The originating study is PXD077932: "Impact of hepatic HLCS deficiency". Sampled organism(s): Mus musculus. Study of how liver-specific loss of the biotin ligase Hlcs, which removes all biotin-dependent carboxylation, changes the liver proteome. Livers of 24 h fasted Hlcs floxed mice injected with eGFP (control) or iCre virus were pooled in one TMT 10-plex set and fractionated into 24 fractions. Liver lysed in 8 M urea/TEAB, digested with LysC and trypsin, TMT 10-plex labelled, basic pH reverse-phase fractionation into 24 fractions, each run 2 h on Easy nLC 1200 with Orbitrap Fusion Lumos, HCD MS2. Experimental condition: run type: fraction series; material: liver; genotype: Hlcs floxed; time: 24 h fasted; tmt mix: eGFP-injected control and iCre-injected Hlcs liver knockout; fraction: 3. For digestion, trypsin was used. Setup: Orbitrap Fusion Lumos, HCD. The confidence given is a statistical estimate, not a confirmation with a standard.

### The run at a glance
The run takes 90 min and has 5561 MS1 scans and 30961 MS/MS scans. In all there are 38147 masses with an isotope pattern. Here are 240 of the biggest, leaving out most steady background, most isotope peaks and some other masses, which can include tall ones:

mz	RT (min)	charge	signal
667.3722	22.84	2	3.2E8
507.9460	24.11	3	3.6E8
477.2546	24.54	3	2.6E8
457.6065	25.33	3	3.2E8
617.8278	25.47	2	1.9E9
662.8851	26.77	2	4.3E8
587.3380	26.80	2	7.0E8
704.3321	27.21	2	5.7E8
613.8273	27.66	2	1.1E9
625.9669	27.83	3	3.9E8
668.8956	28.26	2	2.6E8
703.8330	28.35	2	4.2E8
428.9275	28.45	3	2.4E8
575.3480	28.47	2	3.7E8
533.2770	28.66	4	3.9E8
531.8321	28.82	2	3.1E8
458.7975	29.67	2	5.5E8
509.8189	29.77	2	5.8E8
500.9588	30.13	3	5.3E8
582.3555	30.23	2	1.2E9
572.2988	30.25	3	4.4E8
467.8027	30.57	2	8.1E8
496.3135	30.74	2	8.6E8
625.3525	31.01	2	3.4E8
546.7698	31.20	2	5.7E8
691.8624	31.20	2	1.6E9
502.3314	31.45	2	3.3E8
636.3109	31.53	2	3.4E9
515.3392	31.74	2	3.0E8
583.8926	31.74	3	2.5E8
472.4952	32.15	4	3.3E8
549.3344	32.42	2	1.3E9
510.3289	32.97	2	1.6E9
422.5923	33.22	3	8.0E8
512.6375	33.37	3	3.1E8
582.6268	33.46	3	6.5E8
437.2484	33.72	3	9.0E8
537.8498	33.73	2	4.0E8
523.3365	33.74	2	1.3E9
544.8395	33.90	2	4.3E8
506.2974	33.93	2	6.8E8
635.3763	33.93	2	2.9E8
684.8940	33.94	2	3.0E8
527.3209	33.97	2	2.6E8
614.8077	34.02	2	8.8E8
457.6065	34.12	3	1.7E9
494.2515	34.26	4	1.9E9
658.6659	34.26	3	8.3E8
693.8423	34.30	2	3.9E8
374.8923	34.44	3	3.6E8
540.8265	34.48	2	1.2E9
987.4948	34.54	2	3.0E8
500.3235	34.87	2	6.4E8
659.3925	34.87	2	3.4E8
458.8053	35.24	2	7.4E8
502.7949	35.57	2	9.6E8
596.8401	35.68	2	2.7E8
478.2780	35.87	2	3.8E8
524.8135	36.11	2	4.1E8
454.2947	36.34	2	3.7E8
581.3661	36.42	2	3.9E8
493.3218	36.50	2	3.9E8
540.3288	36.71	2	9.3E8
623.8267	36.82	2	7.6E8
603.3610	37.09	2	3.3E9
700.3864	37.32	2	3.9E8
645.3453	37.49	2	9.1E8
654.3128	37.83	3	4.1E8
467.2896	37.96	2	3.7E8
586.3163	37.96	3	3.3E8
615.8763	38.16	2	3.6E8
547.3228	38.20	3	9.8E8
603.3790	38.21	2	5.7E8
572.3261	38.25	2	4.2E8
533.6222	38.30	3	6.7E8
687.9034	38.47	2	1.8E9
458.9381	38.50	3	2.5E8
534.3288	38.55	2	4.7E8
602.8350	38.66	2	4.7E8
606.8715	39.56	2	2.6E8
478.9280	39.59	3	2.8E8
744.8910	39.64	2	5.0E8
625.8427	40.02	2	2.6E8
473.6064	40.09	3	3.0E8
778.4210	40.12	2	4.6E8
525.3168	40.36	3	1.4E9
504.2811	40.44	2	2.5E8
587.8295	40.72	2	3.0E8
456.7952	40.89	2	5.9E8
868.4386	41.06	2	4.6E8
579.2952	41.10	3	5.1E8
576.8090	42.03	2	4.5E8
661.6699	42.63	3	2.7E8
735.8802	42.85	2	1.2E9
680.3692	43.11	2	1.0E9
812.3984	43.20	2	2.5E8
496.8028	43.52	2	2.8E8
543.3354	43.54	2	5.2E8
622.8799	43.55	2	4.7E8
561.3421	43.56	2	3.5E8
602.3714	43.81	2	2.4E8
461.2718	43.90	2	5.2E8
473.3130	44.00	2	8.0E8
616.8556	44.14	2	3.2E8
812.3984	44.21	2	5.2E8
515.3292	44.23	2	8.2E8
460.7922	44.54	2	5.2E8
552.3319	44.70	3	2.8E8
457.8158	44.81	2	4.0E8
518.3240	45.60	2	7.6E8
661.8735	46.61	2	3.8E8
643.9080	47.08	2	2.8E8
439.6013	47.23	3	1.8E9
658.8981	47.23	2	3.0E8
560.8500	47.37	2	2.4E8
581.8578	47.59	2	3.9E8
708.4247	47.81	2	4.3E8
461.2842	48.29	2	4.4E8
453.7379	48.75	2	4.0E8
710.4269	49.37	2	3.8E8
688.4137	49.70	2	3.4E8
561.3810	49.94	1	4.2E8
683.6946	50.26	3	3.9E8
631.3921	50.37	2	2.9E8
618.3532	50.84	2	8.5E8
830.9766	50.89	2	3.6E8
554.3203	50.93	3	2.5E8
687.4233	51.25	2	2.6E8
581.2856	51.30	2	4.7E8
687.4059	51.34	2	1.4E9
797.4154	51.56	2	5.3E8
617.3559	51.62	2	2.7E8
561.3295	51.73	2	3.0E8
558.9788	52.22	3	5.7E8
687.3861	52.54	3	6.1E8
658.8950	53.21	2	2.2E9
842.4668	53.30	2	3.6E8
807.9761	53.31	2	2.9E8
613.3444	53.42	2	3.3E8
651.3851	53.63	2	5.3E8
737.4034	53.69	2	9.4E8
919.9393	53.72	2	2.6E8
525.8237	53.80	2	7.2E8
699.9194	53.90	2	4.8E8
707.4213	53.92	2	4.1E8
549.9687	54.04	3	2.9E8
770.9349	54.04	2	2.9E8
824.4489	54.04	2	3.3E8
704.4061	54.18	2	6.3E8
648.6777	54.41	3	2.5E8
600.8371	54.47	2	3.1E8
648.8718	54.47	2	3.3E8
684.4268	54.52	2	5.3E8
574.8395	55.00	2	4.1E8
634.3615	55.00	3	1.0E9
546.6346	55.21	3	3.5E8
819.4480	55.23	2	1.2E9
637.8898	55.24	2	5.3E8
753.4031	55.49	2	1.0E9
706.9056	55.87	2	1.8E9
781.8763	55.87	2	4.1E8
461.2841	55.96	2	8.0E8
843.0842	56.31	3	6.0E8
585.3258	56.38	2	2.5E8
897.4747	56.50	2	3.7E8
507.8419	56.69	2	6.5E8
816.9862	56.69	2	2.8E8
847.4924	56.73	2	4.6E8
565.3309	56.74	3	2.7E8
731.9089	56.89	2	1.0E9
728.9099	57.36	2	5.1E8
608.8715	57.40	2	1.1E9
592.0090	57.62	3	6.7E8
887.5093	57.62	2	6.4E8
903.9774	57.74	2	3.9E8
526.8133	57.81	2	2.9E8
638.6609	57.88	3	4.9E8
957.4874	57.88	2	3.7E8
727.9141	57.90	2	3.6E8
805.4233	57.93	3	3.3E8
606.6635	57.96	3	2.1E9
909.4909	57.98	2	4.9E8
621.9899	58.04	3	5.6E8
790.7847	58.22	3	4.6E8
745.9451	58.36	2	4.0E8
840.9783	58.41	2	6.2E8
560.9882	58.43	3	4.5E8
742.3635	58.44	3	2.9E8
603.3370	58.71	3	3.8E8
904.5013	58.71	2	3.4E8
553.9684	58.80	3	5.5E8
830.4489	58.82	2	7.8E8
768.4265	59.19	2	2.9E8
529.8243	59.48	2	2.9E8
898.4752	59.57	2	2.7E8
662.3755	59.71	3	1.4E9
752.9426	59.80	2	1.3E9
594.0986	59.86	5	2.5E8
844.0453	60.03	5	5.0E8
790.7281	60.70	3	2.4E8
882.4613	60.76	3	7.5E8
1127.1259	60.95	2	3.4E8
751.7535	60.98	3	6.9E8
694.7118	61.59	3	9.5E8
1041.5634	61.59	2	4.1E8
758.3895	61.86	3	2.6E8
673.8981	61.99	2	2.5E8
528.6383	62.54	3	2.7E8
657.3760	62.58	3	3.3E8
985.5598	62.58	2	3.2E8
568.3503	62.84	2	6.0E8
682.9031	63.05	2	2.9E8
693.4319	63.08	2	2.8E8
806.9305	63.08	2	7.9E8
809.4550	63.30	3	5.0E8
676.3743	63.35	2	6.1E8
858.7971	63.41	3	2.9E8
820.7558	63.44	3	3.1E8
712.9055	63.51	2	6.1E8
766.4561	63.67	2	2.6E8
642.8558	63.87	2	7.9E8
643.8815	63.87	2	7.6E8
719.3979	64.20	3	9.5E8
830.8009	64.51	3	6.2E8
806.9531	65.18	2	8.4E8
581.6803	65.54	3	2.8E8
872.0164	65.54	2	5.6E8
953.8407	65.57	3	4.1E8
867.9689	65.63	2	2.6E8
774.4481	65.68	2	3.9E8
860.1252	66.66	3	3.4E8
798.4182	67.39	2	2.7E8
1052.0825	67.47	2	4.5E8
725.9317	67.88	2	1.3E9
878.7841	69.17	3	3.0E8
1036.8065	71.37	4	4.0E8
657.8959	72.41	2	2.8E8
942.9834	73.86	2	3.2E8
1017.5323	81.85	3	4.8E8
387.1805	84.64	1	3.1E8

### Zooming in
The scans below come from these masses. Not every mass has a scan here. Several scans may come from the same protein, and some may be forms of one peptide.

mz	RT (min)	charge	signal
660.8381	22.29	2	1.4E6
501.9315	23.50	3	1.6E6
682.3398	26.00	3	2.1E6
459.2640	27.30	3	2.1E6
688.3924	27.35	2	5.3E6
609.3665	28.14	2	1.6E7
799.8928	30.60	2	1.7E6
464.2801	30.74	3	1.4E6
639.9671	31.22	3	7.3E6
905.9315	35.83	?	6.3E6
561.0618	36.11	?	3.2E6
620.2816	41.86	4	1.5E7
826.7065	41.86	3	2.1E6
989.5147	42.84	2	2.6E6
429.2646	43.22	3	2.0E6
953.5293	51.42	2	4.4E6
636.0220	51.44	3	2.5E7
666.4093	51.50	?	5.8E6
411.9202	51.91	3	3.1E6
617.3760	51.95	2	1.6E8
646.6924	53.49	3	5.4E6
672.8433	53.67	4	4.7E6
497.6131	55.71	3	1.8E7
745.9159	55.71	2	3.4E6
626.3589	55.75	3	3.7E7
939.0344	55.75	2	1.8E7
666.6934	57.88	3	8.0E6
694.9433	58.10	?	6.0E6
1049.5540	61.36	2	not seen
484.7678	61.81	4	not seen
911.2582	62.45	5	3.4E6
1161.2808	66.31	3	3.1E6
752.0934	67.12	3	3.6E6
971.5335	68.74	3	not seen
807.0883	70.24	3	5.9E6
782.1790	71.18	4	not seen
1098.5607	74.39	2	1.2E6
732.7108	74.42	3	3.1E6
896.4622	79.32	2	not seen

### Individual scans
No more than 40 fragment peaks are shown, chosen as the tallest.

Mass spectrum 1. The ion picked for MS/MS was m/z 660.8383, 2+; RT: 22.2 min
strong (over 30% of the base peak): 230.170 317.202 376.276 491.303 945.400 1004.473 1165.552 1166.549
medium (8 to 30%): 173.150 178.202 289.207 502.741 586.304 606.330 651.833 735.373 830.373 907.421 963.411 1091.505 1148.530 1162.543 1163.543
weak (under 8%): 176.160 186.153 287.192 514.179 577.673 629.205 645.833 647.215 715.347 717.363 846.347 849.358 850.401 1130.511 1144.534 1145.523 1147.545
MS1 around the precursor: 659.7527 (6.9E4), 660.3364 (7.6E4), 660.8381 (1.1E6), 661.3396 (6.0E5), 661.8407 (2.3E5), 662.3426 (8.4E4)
ID: (+229.16)-SPGDEDDK(+229.16) [99%]
From: Hepatoma-derived growth factor-related protein 3 (Hdgfl3, Q9JMG7)
Peak labels: 230.17 is cleaved tag, 289.21 is a1, 317.20 is b1, 376.28 is y1, 491.30 is y2, 502.74 is y7++, 514.18 is int(PGDED), 586.30 is b4, 606.33 is y3, 629.21 is int(PGDEDD), 651.83 is precursor-H2O++, 715.35 is b5, 717.36 is y4-H2O, 735.37 is y4, 830.37 is b6, 850.40 is y5, 907.42 is y6, 945.40 is b7, 1004.47 is y7

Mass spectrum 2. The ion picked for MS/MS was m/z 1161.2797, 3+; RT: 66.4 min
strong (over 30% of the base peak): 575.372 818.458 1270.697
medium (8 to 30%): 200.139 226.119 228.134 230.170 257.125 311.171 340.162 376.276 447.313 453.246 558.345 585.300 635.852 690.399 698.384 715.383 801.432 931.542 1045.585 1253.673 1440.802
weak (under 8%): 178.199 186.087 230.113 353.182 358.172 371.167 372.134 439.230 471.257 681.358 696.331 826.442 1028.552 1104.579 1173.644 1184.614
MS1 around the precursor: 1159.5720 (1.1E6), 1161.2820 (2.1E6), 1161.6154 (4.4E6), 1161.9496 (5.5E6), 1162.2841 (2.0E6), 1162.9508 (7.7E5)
ID: NLTQQLQTTC(+57.02)QTVLVNAQGLPQNIQDQAK(+229.16) [99%]
From: Perilipin-2 (Plin2, P43883)
Peak labels: 186.09 is int(NA), 200.14 is a2, 226.12 is int(PQ), 228.13 is b2, 230.11 is int(TQ), 230.17 is cleaved tag, 257.13 is int(QQ), 311.17 is b3-H2O, 340.16 is int(PQN), 358.17 is int(TQQ), 371.17 is int(NAQG), 376.28 is y1, 439.23 is b4-H2O, 447.31 is y2, 453.25 is int(LPQN), 471.26 is int(LTQQ), 558.35 is y3-NH3, 575.37 is y3, 585.30 is b5, 635.85 is y9++, 681.36 is b6-NH3, 690.40 is y4, 696.33 is int(PQNIQD), 698.38 is b6, 801.43 is y5-NH3, 818.46 is y5, 826.44 is b7, 931.54 is y6, 1045.59 is y7, 1173.64 is y8, 1253.67 is y9-NH3, 1270.70 is y9, 1440.80 is y11

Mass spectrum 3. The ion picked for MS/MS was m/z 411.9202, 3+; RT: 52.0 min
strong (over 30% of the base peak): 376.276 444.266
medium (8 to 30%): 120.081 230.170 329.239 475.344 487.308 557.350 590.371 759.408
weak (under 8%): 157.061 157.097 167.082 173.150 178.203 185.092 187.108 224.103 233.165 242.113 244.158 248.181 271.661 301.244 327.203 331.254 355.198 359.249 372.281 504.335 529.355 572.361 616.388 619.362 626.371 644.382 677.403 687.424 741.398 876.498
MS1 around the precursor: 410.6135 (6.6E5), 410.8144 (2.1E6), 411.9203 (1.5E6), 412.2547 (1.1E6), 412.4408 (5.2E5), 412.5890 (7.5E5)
ID: (+229.16)-VDISDVK(+229.16) [99%]
From: Large ribosomal subunit protein eL6 (Rpl6, P47911)
Peak labels: 230.17 is cleaved tag, 301.24 is a1, 329.24 is b1, 359.25 is y1-NH3, 376.28 is y1, 444.27 is b2, 475.34 is y2, 529.36 is a3, 557.35 is b3, 572.36 is y3-H2O, 590.37 is y3, 616.39 is a4, 626.37 is b4-H2O, 644.38 is b4, 677.40 is y4, 741.40 is b5-H2O, 759.41 is b5

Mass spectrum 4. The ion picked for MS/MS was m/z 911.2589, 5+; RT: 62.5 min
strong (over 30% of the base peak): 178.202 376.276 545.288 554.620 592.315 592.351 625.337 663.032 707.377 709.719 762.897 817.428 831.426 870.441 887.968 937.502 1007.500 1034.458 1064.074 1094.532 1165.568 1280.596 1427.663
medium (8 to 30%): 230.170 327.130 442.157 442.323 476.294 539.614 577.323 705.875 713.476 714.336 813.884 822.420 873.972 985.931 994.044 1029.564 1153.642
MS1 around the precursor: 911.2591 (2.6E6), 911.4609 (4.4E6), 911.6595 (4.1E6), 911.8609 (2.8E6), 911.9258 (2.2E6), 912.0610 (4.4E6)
ID: (+229.16)-LVLGTHTSDEQNHLVIASVQLPNDDAQFDASHYDSEK(+229.16) [99%]
From: Histone-binding protein RBBP4 (Rbbp4, Q60972)
Peak labels: 230.17 is cleaved tag, 327.13 is int(PND), 376.28 is y1, 442.16 is int(PNDD), 442.32 is b2, 476.29 is b7++, 554.62 is b13+++, 577.32 is b9++, 592.32 is b14+++, 592.35 is y3, 625.34 is b15+++, 663.03 is b16+++, 705.88 is b11++, 707.38 is y4, 713.48 is b5, 714.34 is y10++, 762.90 is b12++, 813.88 is y12++, 822.42 is b13-H2O++, 831.43 is b13++, 870.44 is y5, 887.97 is b14++, 937.50 is b15++, 985.93 is y15++, 994.04 is b16++, 1007.50 is y6, 1029.56 is b17++, 1034.46 is y16++, 1064.07 is b18-H2O++, 1094.53 is y7, 1153.64 is b9, 1165.57 is y8, 1280.60 is y9, 1427.66 is y10

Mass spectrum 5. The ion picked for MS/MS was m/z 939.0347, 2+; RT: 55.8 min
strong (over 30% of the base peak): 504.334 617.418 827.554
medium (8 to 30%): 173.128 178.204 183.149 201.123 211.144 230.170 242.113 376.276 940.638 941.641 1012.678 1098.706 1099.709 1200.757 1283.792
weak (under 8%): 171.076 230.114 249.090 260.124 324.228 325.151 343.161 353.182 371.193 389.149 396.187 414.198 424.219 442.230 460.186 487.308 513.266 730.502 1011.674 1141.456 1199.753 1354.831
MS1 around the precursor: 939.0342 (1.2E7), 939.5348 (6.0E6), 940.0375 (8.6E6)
ID: TVTSAAM(+15.99)TSALPIIQK(+229.16) [99%]
From: Perilipin-2 (Plin2, P43883)
Peak labels: 173.13 is a2, 183.15 is int(LP-CO), 201.12 is b2, 211.14 is int(LP), 230.11 is int(SAA), 230.17 is cleaved tag, 242.11 is int(TSA-H2O), 249.09 is int(M(+15.99)T), 260.12 is int(TSA), 324.23 is int(LPI), 371.19 is b4-H2O, 376.28 is y1, 442.23 is b5-H2O, 487.31 is y2-NH3, 504.33 is y2, 513.27 is b6-H2O, 617.42 is y3, 730.50 is y4, 827.55 is y5, 940.64 is y6, 1011.67 is y7, 1012.68 is y7 M+1, 1098.71 is y8, 1199.75 is y9, 1200.76 is y9 M+1

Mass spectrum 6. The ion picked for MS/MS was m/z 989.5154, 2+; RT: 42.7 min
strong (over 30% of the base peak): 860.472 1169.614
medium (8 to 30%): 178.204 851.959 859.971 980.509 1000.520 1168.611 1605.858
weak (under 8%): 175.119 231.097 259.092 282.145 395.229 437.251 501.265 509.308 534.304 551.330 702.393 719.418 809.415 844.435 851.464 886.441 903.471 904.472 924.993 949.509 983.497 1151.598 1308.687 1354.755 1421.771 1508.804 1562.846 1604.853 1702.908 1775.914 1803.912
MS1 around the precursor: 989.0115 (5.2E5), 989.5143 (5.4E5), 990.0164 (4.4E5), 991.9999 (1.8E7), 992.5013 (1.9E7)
ID: unknown

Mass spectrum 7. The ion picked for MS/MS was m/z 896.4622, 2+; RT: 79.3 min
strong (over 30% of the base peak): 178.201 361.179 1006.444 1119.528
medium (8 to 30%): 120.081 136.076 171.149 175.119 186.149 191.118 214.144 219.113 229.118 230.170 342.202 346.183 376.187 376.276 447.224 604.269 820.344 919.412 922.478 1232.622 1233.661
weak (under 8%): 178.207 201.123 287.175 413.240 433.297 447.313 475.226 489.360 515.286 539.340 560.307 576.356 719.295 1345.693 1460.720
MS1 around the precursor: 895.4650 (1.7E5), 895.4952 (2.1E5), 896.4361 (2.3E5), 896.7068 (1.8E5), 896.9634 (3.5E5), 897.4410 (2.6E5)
ID: none found

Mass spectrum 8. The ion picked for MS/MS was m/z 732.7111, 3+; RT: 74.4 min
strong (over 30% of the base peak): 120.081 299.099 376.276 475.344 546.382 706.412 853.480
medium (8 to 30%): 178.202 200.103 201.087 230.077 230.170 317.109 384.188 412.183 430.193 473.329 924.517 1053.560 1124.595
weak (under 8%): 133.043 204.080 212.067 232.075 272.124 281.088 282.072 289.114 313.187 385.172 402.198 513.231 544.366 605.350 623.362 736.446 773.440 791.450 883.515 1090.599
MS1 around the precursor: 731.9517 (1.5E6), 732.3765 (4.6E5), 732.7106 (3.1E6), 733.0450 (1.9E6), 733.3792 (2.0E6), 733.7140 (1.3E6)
ID: DNSIIAQATSAAEAFC(+57.02)AVK(+229.16) [99%]
From: GTP-binding protein (Ifi47, Q61635)
Peak labels: 120.08 is imm. F, 133.04 is imm. C(cam), 200.10 is int(AQ), 201.09 is int(AE), 204.08 is int(C(+57.02)A-CO), 212.07 is b2-H2O, 230.08 is b2, 230.17 is cleaved tag, 232.08 is int(C(+57.02)A), 272.12 is int(AAE), 289.11 is a3, 299.10 is b3-H2O, 313.19 is int(IAQ), 317.11 is b3, 376.28 is y1, 402.20 is a4, 412.18 is b4-H2O, 430.19 is b4, 475.34 is y2, 546.38 is y3, 706.41 is y4, 853.48 is y5, 924.52 is y6, 1053.56 is y7, 1124.60 is y8

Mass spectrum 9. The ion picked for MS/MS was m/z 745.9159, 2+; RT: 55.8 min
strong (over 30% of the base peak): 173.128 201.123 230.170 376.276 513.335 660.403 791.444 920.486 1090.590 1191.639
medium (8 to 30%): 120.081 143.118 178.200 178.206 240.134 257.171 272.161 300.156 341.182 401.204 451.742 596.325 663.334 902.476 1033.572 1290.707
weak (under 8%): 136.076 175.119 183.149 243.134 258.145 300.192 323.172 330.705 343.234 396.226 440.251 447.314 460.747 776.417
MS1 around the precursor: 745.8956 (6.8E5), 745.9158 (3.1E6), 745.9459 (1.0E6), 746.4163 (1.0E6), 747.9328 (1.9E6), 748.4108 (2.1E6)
ID: TVVTGIEMFHK(+229.16) [99%]
From: Elongation factor Tu, mitochondrial (Tufm, Q8BFR5)
Peak labels: 120.08 is imm. F, 173.13 is a2, 201.12 is b2, 230.17 is cleaved tag, 240.13 is int(VTG-H2O), 243.13 is int(IE), 258.15 is int(VTG), 272.16 is int(TGI), 300.16 is int(GIE), 300.19 is b3, 376.28 is y1, 401.20 is int(TGIE), 440.25 is b5-H2O, 451.74 is y5-H2O++, 460.75 is y5++, 513.34 is y2, 596.33 is y8++, 660.40 is y3, 791.44 is y4, 902.48 is y5-H2O, 920.49 is y5, 1033.57 is y6, 1090.59 is y7, 1191.64 is y8, 1290.71 is y9

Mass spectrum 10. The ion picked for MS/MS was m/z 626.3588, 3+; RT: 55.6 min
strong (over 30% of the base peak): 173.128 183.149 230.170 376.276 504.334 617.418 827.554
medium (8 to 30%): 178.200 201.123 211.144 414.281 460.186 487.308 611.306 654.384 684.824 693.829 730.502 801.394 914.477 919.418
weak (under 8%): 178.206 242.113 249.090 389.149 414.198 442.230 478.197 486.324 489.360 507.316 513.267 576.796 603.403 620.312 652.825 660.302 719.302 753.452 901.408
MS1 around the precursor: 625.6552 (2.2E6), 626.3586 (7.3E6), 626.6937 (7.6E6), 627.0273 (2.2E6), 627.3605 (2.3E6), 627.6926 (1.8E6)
Same neutral mass as scan 5, at another charge and at about the same time. The peaks in common include that scan's b2, y1, y2, y3, y4 and y5.
ID: TVTSAAM(+15.99)TSALPIIQK(+229.16) [90%]
From: Perilipin-2 (Plin2, P43883)
Peak labels: 173.13 is a2, 183.15 is int(LP-CO), 201.12 is b2, 211.14 is int(LP), 230.17 is cleaved tag, 249.09 is int(M(+15.99)T), 376.28 is y1, 414.28 is y5++, 442.23 is b5-H2O, 486.32 is y2-H2O, 487.31 is y2-NH3, 504.33 is y2, 513.27 is b6-H2O, 617.42 is y3, 660.30 is b7-H2O, 730.50 is y4, 827.55 is y5, 919.42 is b10-H2O

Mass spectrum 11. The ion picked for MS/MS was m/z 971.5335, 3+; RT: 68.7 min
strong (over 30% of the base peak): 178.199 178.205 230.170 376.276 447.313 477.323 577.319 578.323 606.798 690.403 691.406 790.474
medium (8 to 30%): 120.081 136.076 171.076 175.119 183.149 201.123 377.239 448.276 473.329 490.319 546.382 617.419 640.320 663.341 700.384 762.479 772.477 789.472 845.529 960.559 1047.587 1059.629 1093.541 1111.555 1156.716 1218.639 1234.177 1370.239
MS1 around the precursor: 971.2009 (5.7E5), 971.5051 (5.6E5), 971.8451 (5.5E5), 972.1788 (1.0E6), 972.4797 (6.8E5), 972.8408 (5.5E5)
ID: (+229.16)-GTHM(+15.99)GPSEIGLLATVGVTEVEVNK(+229.16) [60%]
From: Gephyrin (Gphn, Q8BUV3), if the peptide is right
Peak labels: 230.17 is cleaved tag, 376.28 is y1, 490.32 is y2, 606.80 is b10++, 663.34 is b11++, 1047.59 is y7

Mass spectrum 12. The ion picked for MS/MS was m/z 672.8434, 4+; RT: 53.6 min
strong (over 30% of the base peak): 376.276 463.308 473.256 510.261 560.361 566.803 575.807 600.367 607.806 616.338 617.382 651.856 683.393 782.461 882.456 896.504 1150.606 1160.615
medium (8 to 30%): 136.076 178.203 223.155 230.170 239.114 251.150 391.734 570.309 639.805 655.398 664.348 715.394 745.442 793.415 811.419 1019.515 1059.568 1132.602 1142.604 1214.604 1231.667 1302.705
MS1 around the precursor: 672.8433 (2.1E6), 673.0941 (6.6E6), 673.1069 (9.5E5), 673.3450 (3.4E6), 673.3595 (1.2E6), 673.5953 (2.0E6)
ID: (+229.16)-ENPLVNYTHLPTAM(+15.99)M(+15.99)DHSK(+229.16) [99%]
From: Sulfotransferase 1B1 (Sult1b1, Q9QWG7)
Peak labels: 136.08 is imm. Y, 223.16 is y2-H2O++, 230.17 is cleaved tag, 239.11 is int(TH), 251.15 is int(HL), 376.28 is y1, 463.31 is y2, 473.26 is b2, 570.31 is b3, 600.37 is y3, 607.81 is y9-CH4SO++, 639.81 is y9++, 655.40 is a4, 683.39 is b4, 715.39 is y4, 782.46 is b5, 896.50 is b6, 1059.57 is b7, 1142.60 is b8-H2O, 1160.62 is b8, 1214.60 is y9-CH4SO

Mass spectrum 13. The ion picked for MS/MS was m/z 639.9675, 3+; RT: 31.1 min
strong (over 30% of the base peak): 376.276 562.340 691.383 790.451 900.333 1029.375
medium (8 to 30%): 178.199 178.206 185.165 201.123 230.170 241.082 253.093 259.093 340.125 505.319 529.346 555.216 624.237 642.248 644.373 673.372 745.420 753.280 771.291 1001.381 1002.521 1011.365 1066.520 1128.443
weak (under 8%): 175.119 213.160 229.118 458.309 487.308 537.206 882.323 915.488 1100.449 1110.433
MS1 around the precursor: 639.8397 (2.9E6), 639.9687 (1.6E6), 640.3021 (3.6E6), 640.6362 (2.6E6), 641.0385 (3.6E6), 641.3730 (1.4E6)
ID: DHSSQSEEEVVEGEK(+229.16) [99%]
From: BCL2/adenovirus E1B 19 kDa protein-interacting protein 3-like (Bnip3l, Q9Z2F7)
Peak labels: 201.12 is int(EV-CO), 229.12 is int(EV), 230.17 is cleaved tag, 241.08 is int(EE-H2O), 253.09 is b2, 259.09 is int(EE), 340.13 is b3, 376.28 is y1, 487.31 is y2-H2O, 505.32 is y2, 537.21 is b5-H2O, 555.22 is b5, 562.34 is y3, 624.24 is b6-H2O, 642.25 is b6, 673.37 is y4-H2O, 691.38 is y4, 753.28 is b7-H2O, 771.29 is b7, 790.45 is y5, 882.32 is b8-H2O, 900.33 is b8, 1001.38 is a9, 1011.37 is b9-H2O, 1029.38 is b9, 1100.45 is a10, 1110.43 is b10-H2O, 1128.44 is b10

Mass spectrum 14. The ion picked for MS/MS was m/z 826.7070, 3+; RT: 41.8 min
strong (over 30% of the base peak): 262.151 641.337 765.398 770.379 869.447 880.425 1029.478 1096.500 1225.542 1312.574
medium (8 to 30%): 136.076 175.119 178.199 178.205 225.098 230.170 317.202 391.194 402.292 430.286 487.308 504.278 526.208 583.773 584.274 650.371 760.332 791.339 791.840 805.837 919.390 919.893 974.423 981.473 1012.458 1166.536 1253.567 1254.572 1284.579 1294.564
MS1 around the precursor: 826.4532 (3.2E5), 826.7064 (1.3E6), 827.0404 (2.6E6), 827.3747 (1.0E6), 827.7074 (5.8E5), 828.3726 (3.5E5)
ID: (+229.16)-SIGYDDTDESHC(+57.02)VEHIESR [99%]
From: Perilipin-2 (Plin2, P43883)
Peak labels: 136.08 is imm. Y, 175.12 is y1, 225.10 is int(SH), 230.17 is cleaved tag, 262.15 is y2, 317.20 is b1, 391.19 is y3, 402.29 is a2, 430.29 is b2, 487.31 is b3, 504.28 is y4, 526.21 is int(HC(+57.02)VE), 583.77 is y9++, 584.27 is y9++ M+1, 641.34 is y5, 650.37 is b4, 765.40 is b5, 770.38 is y6, 791.34 is y13-NH3++, 791.84 is y13-NH3++ M+1, 869.45 is y7, 880.43 is b6, 919.39 is b14++, 919.89 is b14++ M+1, 981.47 is b7, 1012.46 is y8-NH3, 1029.48 is y8, 1096.50 is b8, 1166.54 is y9, 1225.54 is b9, 1253.57 is y10, 1254.57 is y10 M+1, 1284.58 is a10, 1294.56 is b10-H2O, 1312.57 is b10

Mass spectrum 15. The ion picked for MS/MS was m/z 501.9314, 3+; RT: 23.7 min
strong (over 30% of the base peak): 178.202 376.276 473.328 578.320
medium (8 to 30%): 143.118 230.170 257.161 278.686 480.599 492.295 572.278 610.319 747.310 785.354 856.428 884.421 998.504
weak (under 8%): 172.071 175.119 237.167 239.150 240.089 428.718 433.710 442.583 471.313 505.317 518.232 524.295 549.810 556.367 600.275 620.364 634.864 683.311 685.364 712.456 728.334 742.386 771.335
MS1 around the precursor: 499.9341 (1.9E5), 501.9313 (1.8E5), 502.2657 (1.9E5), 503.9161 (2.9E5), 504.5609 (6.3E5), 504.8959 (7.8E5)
ID: GGGIGDRDGVM(+15.99)PK(+229.16) [99%]
From: 5-aminolevulinate synthase, non-specific, mitochondrial (Alas1, Q8VC19)
Peak labels: 172.07 is b3, 230.17 is cleaved tag, 237.17 is y2++, 376.28 is y1, 433.71 is b10-H2O++, 473.33 is y2, 480.60 is precursor-CH4SO+++, 492.30 is y7-CH4SO++, 524.30 is y7++, 556.37 is y3-CH4SO, 578.32 is y9-CH4SO++, 610.32 is y9++, 620.36 is y3, 712.46 is y5-CH4SO, 728.33 is b8, 785.35 is b9, 856.43 is a10, 884.42 is b10

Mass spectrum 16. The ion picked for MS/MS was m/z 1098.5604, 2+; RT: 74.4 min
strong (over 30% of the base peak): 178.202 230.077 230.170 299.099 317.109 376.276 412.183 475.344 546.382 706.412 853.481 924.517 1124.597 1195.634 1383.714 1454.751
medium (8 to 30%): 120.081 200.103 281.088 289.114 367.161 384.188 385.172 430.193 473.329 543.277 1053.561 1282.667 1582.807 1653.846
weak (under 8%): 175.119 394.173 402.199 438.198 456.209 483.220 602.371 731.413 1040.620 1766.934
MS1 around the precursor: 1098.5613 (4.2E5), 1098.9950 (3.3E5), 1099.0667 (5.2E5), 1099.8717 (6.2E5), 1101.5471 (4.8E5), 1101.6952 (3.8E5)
The same neutral mass as scan 8, in a different charge state and at about the same time. The peaks in common include scan 8's y1, y2, y3, y4, y5, y6, y7 and y8.
ID: DNSIIAQATSAAEAFC(+57.02)AVK(+229.16) [99%]
From: GTP-binding protein (Ifi47, Q61635)
Peak labels: 120.08 is imm. F, 200.10 is int(AQ), 230.08 is b2, 230.17 is cleaved tag, 289.11 is a3, 299.10 is b3-H2O, 317.11 is b3, 376.28 is y1, 402.20 is a4, 412.18 is b4-H2O, 430.19 is b4, 475.34 is y2, 543.28 is b5, 546.38 is y3, 706.41 is y4, 853.48 is y5, 924.52 is y6, 1053.56 is y7, 1124.60 is y8, 1195.63 is y9, 1282.67 is y10, 1383.71 is y11, 1454.75 is y12, 1582.81 is y13, 1653.85 is y14, 1766.93 is y15

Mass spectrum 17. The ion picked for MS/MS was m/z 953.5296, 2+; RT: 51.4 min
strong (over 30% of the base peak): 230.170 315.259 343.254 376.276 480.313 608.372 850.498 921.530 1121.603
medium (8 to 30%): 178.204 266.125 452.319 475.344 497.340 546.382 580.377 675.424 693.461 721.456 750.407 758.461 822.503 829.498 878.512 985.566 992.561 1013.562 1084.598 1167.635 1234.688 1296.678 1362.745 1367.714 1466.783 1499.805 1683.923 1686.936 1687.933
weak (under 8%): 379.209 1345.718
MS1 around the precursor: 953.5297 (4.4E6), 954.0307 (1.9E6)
ID: (+229.16)-IHQIEYAM(+15.99)EAVK(+229.16) [99%]
From: Proteasome subunit alpha type-1 (Psma1, Q9R1P4)
Peak labels: 230.17 is cleaved tag, 266.13 is int(HQ), 315.26 is a1, 343.25 is b1, 376.28 is y1, 379.21 is int(HQI), 452.32 is a2, 475.34 is y2, 480.31 is b2, 546.38 is y3, 580.38 is a3, 608.37 is b3, 675.42 is y4, 693.46 is a4, 721.46 is b4, 758.46 is y5-CH4SO, 822.50 is a5, 829.50 is y6-CH4SO, 850.50 is b5, 921.53 is precursor-CH4SO++, 985.57 is a6, 992.56 is y7-CH4SO, 1013.56 is b6, 1084.60 is b7, 1121.60 is y8-CH4SO, 1167.64 is b8-CH4SO, 1234.69 is y9-CH4SO, 1296.68 is b9-CH4SO, 1362.75 is y10-CH4SO, 1367.71 is b10-CH4SO, 1466.78 is b11-CH4SO, 1499.81 is y11-CH4SO

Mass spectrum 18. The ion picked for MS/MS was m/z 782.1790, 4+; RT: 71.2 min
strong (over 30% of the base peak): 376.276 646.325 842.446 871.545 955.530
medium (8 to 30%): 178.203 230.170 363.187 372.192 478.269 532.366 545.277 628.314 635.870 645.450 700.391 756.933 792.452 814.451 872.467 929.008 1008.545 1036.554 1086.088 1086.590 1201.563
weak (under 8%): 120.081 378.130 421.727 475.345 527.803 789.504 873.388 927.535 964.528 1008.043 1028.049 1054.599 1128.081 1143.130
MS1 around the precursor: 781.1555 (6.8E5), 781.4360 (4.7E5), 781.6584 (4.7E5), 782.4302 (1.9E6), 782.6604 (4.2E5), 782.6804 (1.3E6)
ID: (+229.16)-GEETPVIVGSALC(+57.02)ALEQRDPELGVK(+229.16) [99%]
From: Elongation factor Tu, mitochondrial (Tufm, Q8BFR5)
Peak labels: 230.17 is cleaved tag, 376.28 is y1, 475.35 is y2, 532.37 is y3, 545.28 is b3, 628.31 is b4-H2O, 635.87 is y9++, 645.45 is y4, 646.33 is b4, 700.39 is y10++, 756.93 is y11++, 792.45 is y12++, 814.45 is a6, 842.45 is b6, 871.55 is y6, 872.47 is y13++, 927.54 is a7, 929.01 is y14++, 955.53 is b7, 964.53 is y15++, 1008.04 is y16++, 1008.55 is y16++ M+1, 1028.05 is y17-NH3++, 1036.55 is y17++, 1054.60 is b8, 1086.09 is y18++, 1086.59 is y18++ M+1, 1128.08 is b19++

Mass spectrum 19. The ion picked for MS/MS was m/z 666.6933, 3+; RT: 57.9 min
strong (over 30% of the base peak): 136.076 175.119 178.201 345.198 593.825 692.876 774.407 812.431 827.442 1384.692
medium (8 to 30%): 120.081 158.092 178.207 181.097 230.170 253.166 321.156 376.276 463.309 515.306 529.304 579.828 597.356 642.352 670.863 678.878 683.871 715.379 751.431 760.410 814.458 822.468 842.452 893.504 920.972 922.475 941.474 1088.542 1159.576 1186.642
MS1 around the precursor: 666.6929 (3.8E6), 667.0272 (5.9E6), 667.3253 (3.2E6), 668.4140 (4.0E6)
ID: (+229.16)-DIRPGAAFEPTYIYR [99%]
From: Ubiquitin carboxyl-terminal hydrolase 10 (Usp10, P52479)
Peak labels: 120.08 is imm. F, 136.08 is imm. Y, 158.09 is y1-NH3, 175.12 is y1, 230.17 is cleaved tag, 321.16 is y2-NH3, 345.20 is b1, 529.30 is b8++, 593.83 is b9++, 597.36 is b3-NH3, 642.35 is b10++, 683.87 is b11-H2O++, 692.88 is b11++, 715.38 is y5, 751.43 is b5-NH3, 774.41 is b12++, 812.43 is y6, 822.47 is b6-NH3, 827.44 is y14++, 893.50 is b7-NH3, 941.47 is y7, 1088.54 is y8, 1159.58 is y9, 1186.64 is b9, 1384.69 is y12

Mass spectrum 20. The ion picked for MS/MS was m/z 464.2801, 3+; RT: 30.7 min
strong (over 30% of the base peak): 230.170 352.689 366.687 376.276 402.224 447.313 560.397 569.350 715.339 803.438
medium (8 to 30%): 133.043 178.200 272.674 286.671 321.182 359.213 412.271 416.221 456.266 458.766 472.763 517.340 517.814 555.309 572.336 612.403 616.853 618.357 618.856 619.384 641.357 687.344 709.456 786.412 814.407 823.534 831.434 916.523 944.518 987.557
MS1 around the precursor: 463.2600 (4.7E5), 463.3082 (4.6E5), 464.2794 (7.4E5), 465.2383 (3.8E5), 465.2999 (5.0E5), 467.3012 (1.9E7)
ID: (+229.16)-RGEC(+57.02)VLAK(+229.16) [99%]
From: Gephyrin (Gphn, Q8BUV3)
Peak labels: 133.04 is imm. C(cam), 230.17 is cleaved tag, 286.67 is b3++, 366.69 is b4++, 376.28 is y1, 416.22 is b5++, 447.31 is y2, 472.76 is b6++, 555.31 is b3-NH3, 560.40 is y3, 572.34 is b3, 715.34 is b4-NH3, 803.44 is a5, 814.41 is b5-NH3, 831.43 is b5, 916.52 is a6, 944.52 is b6, 987.56 is y7-H2O

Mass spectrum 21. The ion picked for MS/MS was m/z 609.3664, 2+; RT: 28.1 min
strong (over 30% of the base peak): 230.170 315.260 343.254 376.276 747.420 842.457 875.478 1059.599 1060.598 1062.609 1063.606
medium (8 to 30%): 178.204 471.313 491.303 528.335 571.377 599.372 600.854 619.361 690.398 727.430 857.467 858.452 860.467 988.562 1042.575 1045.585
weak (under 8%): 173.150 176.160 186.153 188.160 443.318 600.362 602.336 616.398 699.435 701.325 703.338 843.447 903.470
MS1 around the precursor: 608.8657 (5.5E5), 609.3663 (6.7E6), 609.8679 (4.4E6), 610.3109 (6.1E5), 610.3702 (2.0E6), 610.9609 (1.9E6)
ID: (+229.16)-IQGAQDK(+229.16) [99%]
From: Perilipin-2 (Plin2, P43883)
Peak labels: 230.17 is cleaved tag, 315.26 is a1, 343.25 is b1, 376.28 is y1, 443.32 is a2, 471.31 is b2, 491.30 is y2, 528.34 is b3, 571.38 is a4, 599.37 is b4, 600.36 is precursor-H2O++, 600.85 is precursor-NH3++, 602.34 is y3-NH3, 619.36 is y3, 690.40 is y4, 699.44 is a5, 727.43 is b5, 747.42 is y5, 842.46 is b6, 857.47 is y6-H2O, 858.45 is y6-NH3, 875.48 is y6

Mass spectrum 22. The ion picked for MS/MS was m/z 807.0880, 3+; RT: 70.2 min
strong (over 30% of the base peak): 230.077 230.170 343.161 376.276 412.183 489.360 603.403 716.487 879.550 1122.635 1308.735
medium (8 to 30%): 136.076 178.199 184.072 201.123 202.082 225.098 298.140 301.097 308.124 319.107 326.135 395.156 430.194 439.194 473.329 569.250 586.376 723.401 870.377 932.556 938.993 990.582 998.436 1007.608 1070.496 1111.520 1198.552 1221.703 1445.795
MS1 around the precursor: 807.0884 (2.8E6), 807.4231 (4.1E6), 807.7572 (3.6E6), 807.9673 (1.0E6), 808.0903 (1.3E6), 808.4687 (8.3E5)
ID: NDLSIC(+57.02)GTLHSVDQYLNIK(+229.16) [99%]
From: U6 snRNA-associated Sm-like protein LSm2 (Lsm2, O35900)
Peak labels: 136.08 is imm. Y, 201.12 is int(LS), 202.08 is a2, 225.10 is int(HS), 230.08 is b2, 230.17 is cleaved tag, 301.10 is int(C(+57.02)GT-H2O), 319.11 is int(C(+57.02)GT), 326.14 is b3-NH3, 343.16 is b3, 376.28 is y1, 412.18 is b4-H2O, 430.19 is b4, 439.19 is int(HSVD), 489.36 is y2, 586.38 is y3-NH3, 603.40 is y3, 716.49 is y4, 723.40 is y10++, 879.55 is y5, 938.99 is y14++, 990.58 is y6-NH3, 1007.61 is y6, 1111.52 is b10, 1122.64 is y7, 1198.55 is b11, 1221.70 is y8, 1308.74 is y9, 1445.80 is y10

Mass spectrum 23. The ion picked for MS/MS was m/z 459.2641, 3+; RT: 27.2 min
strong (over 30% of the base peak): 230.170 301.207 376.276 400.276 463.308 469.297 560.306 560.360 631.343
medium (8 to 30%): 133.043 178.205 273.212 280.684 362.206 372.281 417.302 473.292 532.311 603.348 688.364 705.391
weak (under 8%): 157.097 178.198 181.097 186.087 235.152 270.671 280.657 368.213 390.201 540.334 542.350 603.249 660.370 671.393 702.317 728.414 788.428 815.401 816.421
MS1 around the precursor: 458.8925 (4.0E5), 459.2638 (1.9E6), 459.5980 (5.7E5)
ID: (+229.16)-AVC(+57.02)AGQPSK(+229.16) [99%]
From: HBS1-like protein (Hbs1l, Q69ZS7)
Peak labels: 133.04 is imm. C(cam), 186.09 is int(GQ), 230.17 is cleaved tag, 273.21 is a1, 280.68 is y3++, 301.21 is b1, 372.28 is a2, 376.28 is y1, 400.28 is b2, 463.31 is y2, 532.31 is a3, 542.35 is y3-H2O, 560.31 is b3, 560.36 is y3, 603.35 is a4, 631.34 is b4, 660.37 is a5, 671.39 is y4-NH3, 688.36 is b5, 728.41 is y5-NH3, 788.43 is a6, 816.42 is b6

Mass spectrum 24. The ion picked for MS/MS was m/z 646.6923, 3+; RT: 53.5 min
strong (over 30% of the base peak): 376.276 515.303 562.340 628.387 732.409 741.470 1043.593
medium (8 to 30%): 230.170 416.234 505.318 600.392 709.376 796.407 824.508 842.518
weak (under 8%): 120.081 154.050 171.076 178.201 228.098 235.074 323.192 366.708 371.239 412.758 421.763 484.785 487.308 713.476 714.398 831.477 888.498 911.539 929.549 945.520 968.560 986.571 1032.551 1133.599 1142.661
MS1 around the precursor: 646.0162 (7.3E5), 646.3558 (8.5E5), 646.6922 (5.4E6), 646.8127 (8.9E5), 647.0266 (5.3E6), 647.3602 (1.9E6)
ID: (+229.16)-ADVIITSGGVSM(+15.99)GEK(+229.16) [99%]
From: Gephyrin (Gphn, Q8BUV3)
Peak labels: 230.17 is cleaved tag, 235.07 is int(SM(+15.99)), 376.28 is y1, 416.23 is b2, 487.31 is a3, 505.32 is y2, 515.30 is b3, 562.34 is y3, 600.39 is a4, 628.39 is b4, 709.38 is y4, 713.48 is a5, 732.41 is y5-CH4SO, 741.47 is b5, 796.41 is y5, 824.51 is b6-H2O, 831.48 is y6-CH4SO, 842.52 is b6, 888.50 is y7-CH4SO, 911.54 is b7-H2O, 929.55 is b7, 945.52 is y8-CH4SO, 968.56 is b8-H2O, 986.57 is b8, 1032.55 is y9-CH4SO, 1043.59 is b9, 1133.60 is y10-CH4SO, 1142.66 is b10

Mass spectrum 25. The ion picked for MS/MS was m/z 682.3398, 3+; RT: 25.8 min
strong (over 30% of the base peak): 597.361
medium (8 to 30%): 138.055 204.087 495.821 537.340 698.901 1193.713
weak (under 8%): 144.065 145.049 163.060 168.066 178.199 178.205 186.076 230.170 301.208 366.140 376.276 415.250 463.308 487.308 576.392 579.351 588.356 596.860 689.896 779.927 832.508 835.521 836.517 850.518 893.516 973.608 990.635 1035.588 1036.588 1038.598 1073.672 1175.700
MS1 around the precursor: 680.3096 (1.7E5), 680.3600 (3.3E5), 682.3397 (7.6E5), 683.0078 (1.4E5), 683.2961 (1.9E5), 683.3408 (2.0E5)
ID: no peptide assigned

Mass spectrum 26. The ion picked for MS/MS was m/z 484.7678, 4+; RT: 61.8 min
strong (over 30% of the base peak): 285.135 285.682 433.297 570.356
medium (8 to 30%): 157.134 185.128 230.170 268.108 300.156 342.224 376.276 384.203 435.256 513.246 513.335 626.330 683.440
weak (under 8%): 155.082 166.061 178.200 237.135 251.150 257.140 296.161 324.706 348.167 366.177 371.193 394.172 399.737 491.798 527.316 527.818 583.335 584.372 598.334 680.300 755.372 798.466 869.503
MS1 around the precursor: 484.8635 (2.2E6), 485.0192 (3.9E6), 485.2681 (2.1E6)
ID: FHVELEQALADLHGK(+229.16) [99%]
From: 5-aminolevulinate synthase, non-specific, mitochondrial (Alas1, Q8VC19)
Peak labels: 157.13 is int(AL-CO), 185.13 is int(AL), 230.17 is cleaved tag, 237.14 is int(HV), 251.15 is int(LH), 257.14 is a2, 285.14 is b2, 285.68 is y3++, 300.16 is int(LAD), 342.22 is y4++, 348.17 is int(HVE-H2O), 366.18 is int(HVE), 371.19 is int(LEQ), 376.28 is y1, 384.20 is b3, 399.74 is y5++, 433.30 is y2, 435.26 is y6++, 491.80 is y7++, 513.25 is b4, 527.32 is y8++, 570.36 is y3, 598.33 is a5, 626.33 is b5, 683.44 is y4, 755.37 is b6, 798.47 is y5, 869.50 is y6

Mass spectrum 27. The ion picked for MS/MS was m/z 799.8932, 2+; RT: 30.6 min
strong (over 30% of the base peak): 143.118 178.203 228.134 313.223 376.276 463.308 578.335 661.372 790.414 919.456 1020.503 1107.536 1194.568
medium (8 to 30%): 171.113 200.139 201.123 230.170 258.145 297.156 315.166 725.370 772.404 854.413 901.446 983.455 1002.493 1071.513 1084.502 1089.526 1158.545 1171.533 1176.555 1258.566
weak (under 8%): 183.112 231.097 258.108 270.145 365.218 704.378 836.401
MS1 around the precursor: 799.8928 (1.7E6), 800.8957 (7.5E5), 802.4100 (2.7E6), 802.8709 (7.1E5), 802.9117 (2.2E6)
ID: LGGISSTEEM(+15.99)DSK(+229.16) [99%]
From: E3 ubiquitin-protein ligase BRE1B (Rnf40, Q3U319)
Peak labels: 143.12 is a2, 171.11 is b2, 183.11 is int(IS-H2O), 200.14 is a3, 201.12 is int(IS), 228.13 is b3, 230.17 is cleaved tag, 231.10 is int(TE), 258.15 is int(GIS), 315.17 is int(GGIS), 376.28 is y1, 463.31 is y2, 578.34 is y3, 661.37 is y4-CH4SO, 725.37 is y4, 790.41 is y5-CH4SO, 836.40 is y5-H2O, 854.41 is y5, 919.46 is y6-CH4SO, 983.46 is y6, 1020.50 is y7-CH4SO, 1084.50 is y7, 1107.54 is y8-CH4SO, 1171.53 is y8, 1194.57 is y9-CH4SO, 1258.57 is y9

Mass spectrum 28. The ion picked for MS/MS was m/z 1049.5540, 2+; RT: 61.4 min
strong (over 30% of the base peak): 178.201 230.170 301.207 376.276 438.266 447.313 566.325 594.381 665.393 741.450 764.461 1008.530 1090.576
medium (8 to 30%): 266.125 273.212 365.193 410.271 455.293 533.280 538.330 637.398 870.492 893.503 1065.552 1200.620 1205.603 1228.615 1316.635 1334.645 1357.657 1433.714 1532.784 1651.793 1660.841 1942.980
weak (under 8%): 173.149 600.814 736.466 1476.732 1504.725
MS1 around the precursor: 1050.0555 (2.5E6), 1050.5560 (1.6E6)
ID: (+229.16)-AHQVVEDGYEFFAK(+229.16) [99%]
From: Serine/threonine-protein phosphatase PP1-gamma catalytic subunit (Ppp1cc, P63087) (or a close relative)
Peak labels: 230.17 is cleaved tag, 266.13 is int(HQ), 273.21 is a1, 301.21 is b1, 365.19 is int(HQV), 376.28 is y1, 410.27 is a2, 438.27 is b2, 447.31 is y2, 533.28 is b8++, 538.33 is a3, 566.33 is b3, 594.38 is y3, 637.40 is a4, 665.39 is b4, 736.47 is a5, 741.45 is y4, 764.46 is b5, 870.49 is y5, 893.50 is b6, 1008.53 is b7, 1065.55 is b8, 1090.58 is y7, 1200.62 is a9, 1205.60 is y8, 1228.62 is b9, 1316.64 is y9-H2O, 1334.65 is y9, 1357.66 is b10, 1433.71 is y10, 1476.73 is a11, 1504.73 is b11, 1532.78 is y11, 1651.79 is b12, 1660.84 is y12

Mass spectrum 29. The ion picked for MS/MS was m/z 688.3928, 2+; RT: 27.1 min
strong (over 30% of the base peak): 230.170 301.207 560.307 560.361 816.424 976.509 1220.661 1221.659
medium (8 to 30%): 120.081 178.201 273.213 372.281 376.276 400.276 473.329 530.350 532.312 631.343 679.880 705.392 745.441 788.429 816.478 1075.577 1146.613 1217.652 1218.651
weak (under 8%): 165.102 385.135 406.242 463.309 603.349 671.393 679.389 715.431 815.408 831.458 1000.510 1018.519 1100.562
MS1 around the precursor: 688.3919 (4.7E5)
Same neutral mass as scan 23, in a different charge state and at about the same time. Recurring here: scan 23's b1, b2, b3, b4, b6, y1, y2 and y3.
ID: (+229.16)-AVC(+57.02)AGQPSK(+229.16) [99%]
From: HBS1-like protein (Hbs1l, Q69ZS7)
Peak labels: 230.17 is cleaved tag, 273.21 is a1, 301.21 is b1, 372.28 is a2, 376.28 is y1, 400.28 is b2, 463.31 is y2, 532.31 is a3, 560.31 is b3, 560.36 is y3, 603.35 is a4, 631.34 is b4, 671.39 is y4-NH3, 679.39 is precursor-H2O++, 679.88 is precursor-NH3++, 745.44 is y5, 788.43 is a6, 816.42 is b6, 816.48 is y6, 976.51 is y7, 1000.51 is b8, 1075.58 is y8

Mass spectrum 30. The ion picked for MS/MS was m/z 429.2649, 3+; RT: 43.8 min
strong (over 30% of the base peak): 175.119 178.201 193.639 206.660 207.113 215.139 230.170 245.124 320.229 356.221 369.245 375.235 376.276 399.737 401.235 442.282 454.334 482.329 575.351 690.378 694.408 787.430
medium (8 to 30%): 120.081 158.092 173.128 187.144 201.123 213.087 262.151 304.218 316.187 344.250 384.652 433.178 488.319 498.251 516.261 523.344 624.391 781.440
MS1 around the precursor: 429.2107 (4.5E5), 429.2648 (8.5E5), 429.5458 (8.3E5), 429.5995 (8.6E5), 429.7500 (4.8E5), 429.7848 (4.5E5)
ID: (+229.16)-RIPDSIISR [99%]
From: a variant or close relative of Gephyrin (Gphn, Q8BUV3)
Peak labels: 158.09 is y1-NH3, 173.13 is int(SI-CO), 175.12 is y1, 193.64 is b1++, 201.12 is int(SI), 213.09 is int(PD), 230.17 is cleaved tag, 245.12 is y2-NH3, 262.15 is y2, 356.22 is b4++, 375.24 is y3, 399.74 is b5++, 482.33 is b2-NH3, 488.32 is y4, 575.35 is y5, 690.38 is y6, 694.41 is b4-NH3, 781.44 is b5-NH3, 787.43 is y7

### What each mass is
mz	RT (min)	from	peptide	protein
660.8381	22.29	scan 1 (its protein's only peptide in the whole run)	(+229.16)-SPGDEDDK(+229.16)	Hdgfl3 (rests on one peptide)
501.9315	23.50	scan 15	GGGIGDRDGVM(+15.99)PK(+229.16)	Alas1
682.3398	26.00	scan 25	unknown	-
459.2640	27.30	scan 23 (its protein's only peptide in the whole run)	(+229.16)-AVC(+57.02)AGQPSK(+229.16)	Hbs1l (rests on one peptide)
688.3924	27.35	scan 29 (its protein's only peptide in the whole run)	(+229.16)-AVC(+57.02)AGQPSK(+229.16)	Hbs1l (rests on one peptide)
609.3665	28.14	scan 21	(+229.16)-IQGAQDK(+229.16)	Plin2
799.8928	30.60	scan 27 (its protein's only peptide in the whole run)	LGGISSTEEM(+15.99)DSK(+229.16)	Rnf40 (rests on one peptide)
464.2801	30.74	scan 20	(+229.16)-RGEC(+57.02)VLAK(+229.16)	Gphn
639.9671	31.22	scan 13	DHSSQSEEEVVEGEK(+229.16)	Bnip3l
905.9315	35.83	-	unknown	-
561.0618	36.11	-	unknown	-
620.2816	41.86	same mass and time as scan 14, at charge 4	(+229.16)-SIGYDDTDESHC(+57.02)VEHIESR	Plin2
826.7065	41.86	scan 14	(+229.16)-SIGYDDTDESHC(+57.02)VEHIESR	Plin2
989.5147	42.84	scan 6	unknown	-
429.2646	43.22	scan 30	(+229.16)-RIPDSIISR	a variant or close relative of Gphn
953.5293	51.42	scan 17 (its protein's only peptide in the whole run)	(+229.16)-IHQIEYAM(+15.99)EAVK(+229.16)	Psma1 (rests on one peptide)
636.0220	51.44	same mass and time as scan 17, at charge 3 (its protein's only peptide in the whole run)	(+229.16)-IHQIEYAM(+15.99)EAVK(+229.16)	Psma1 (rests on one peptide)
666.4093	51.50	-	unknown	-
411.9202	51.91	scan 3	(+229.16)-VDISDVK(+229.16)	Rpl6
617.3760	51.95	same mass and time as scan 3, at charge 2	(+229.16)-VDISDVK(+229.16)	Rpl6
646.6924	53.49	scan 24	(+229.16)-ADVIITSGGVSM(+15.99)GEK(+229.16)	Gphn
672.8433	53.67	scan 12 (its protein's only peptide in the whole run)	(+229.16)-ENPLVNYTHLPTAM(+15.99)M(+15.99)DHSK(+229.16)	Sult1b1 (rests on one peptide)
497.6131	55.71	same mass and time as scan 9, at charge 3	TVVTGIEMFHK(+229.16)	Tufm
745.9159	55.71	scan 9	TVVTGIEMFHK(+229.16)	Tufm
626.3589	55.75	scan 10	TVTSAAM(+15.99)TSALPIIQK(+229.16)	Plin2
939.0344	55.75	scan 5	TVTSAAM(+15.99)TSALPIIQK(+229.16)	Plin2
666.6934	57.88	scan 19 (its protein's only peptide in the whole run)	(+229.16)-DIRPGAAFEPTYIYR	Usp10 (rests on one peptide)
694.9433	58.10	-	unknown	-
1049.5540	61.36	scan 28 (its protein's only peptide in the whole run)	(+229.16)-AHQVVEDGYEFFAK(+229.16)	Ppp1cc (or a close relative) (rests on one peptide)
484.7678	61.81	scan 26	FHVELEQALADLHGK(+229.16)	Alas1
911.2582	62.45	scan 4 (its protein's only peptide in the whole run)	(+229.16)-LVLGTHTSDEQNHLVIASVQLPNDDAQFDASHYDSEK(+229.16)	Rbbp4 (rests on one peptide)
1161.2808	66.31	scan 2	NLTQQLQTTC(+57.02)QTVLVNAQGLPQNIQDQAK(+229.16)	Plin2
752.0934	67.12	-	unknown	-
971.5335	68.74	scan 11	(+229.16)-GTHM(+15.99)GPSEIGLLATVGVTEVEVNK(+229.16) (uncertain)	Gphn, if the peptide is right
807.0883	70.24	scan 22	NDLSIC(+57.02)GTLHSVDQYLNIK(+229.16)	Lsm2
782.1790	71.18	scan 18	(+229.16)-GEETPVIVGSALC(+57.02)ALEQRDPELGVK(+229.16)	Tufm
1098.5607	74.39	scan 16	DNSIIAQATSAAEAFC(+57.02)AVK(+229.16)	Ifi47
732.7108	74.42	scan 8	DNSIIAQATSAAEAFC(+57.02)AVK(+229.16)	Ifi47
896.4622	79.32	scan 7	unknown	-

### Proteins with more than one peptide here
- Scans 2, 5, 10, 14 and 21: 4 peptides of Perilipin-2 (Plin2, P43883). These scans cover residues 56-71, 272-278, 289-307 and 314-342 of its 425 residues.
- Scans 9 and 18: 2 peptides of Elongation factor Tu, mitochondrial (Tufm, Q8BFR5). These scans cover residues 210-234 and 301-311 of its 452 residues.
- Scans 15 and 26: 2 peptides of 5-aminolevulinate synthase, non-specific, mitochondrial (Alas1, Q8VC19). These scans cover residues 291-305 and 425-437 of its 642 residues.
- Scans 20, 24 and 30: 3 peptides of Gephyrin (Gphn, Q8BUV3) or of its close relatives. Scan 11 may belong here too.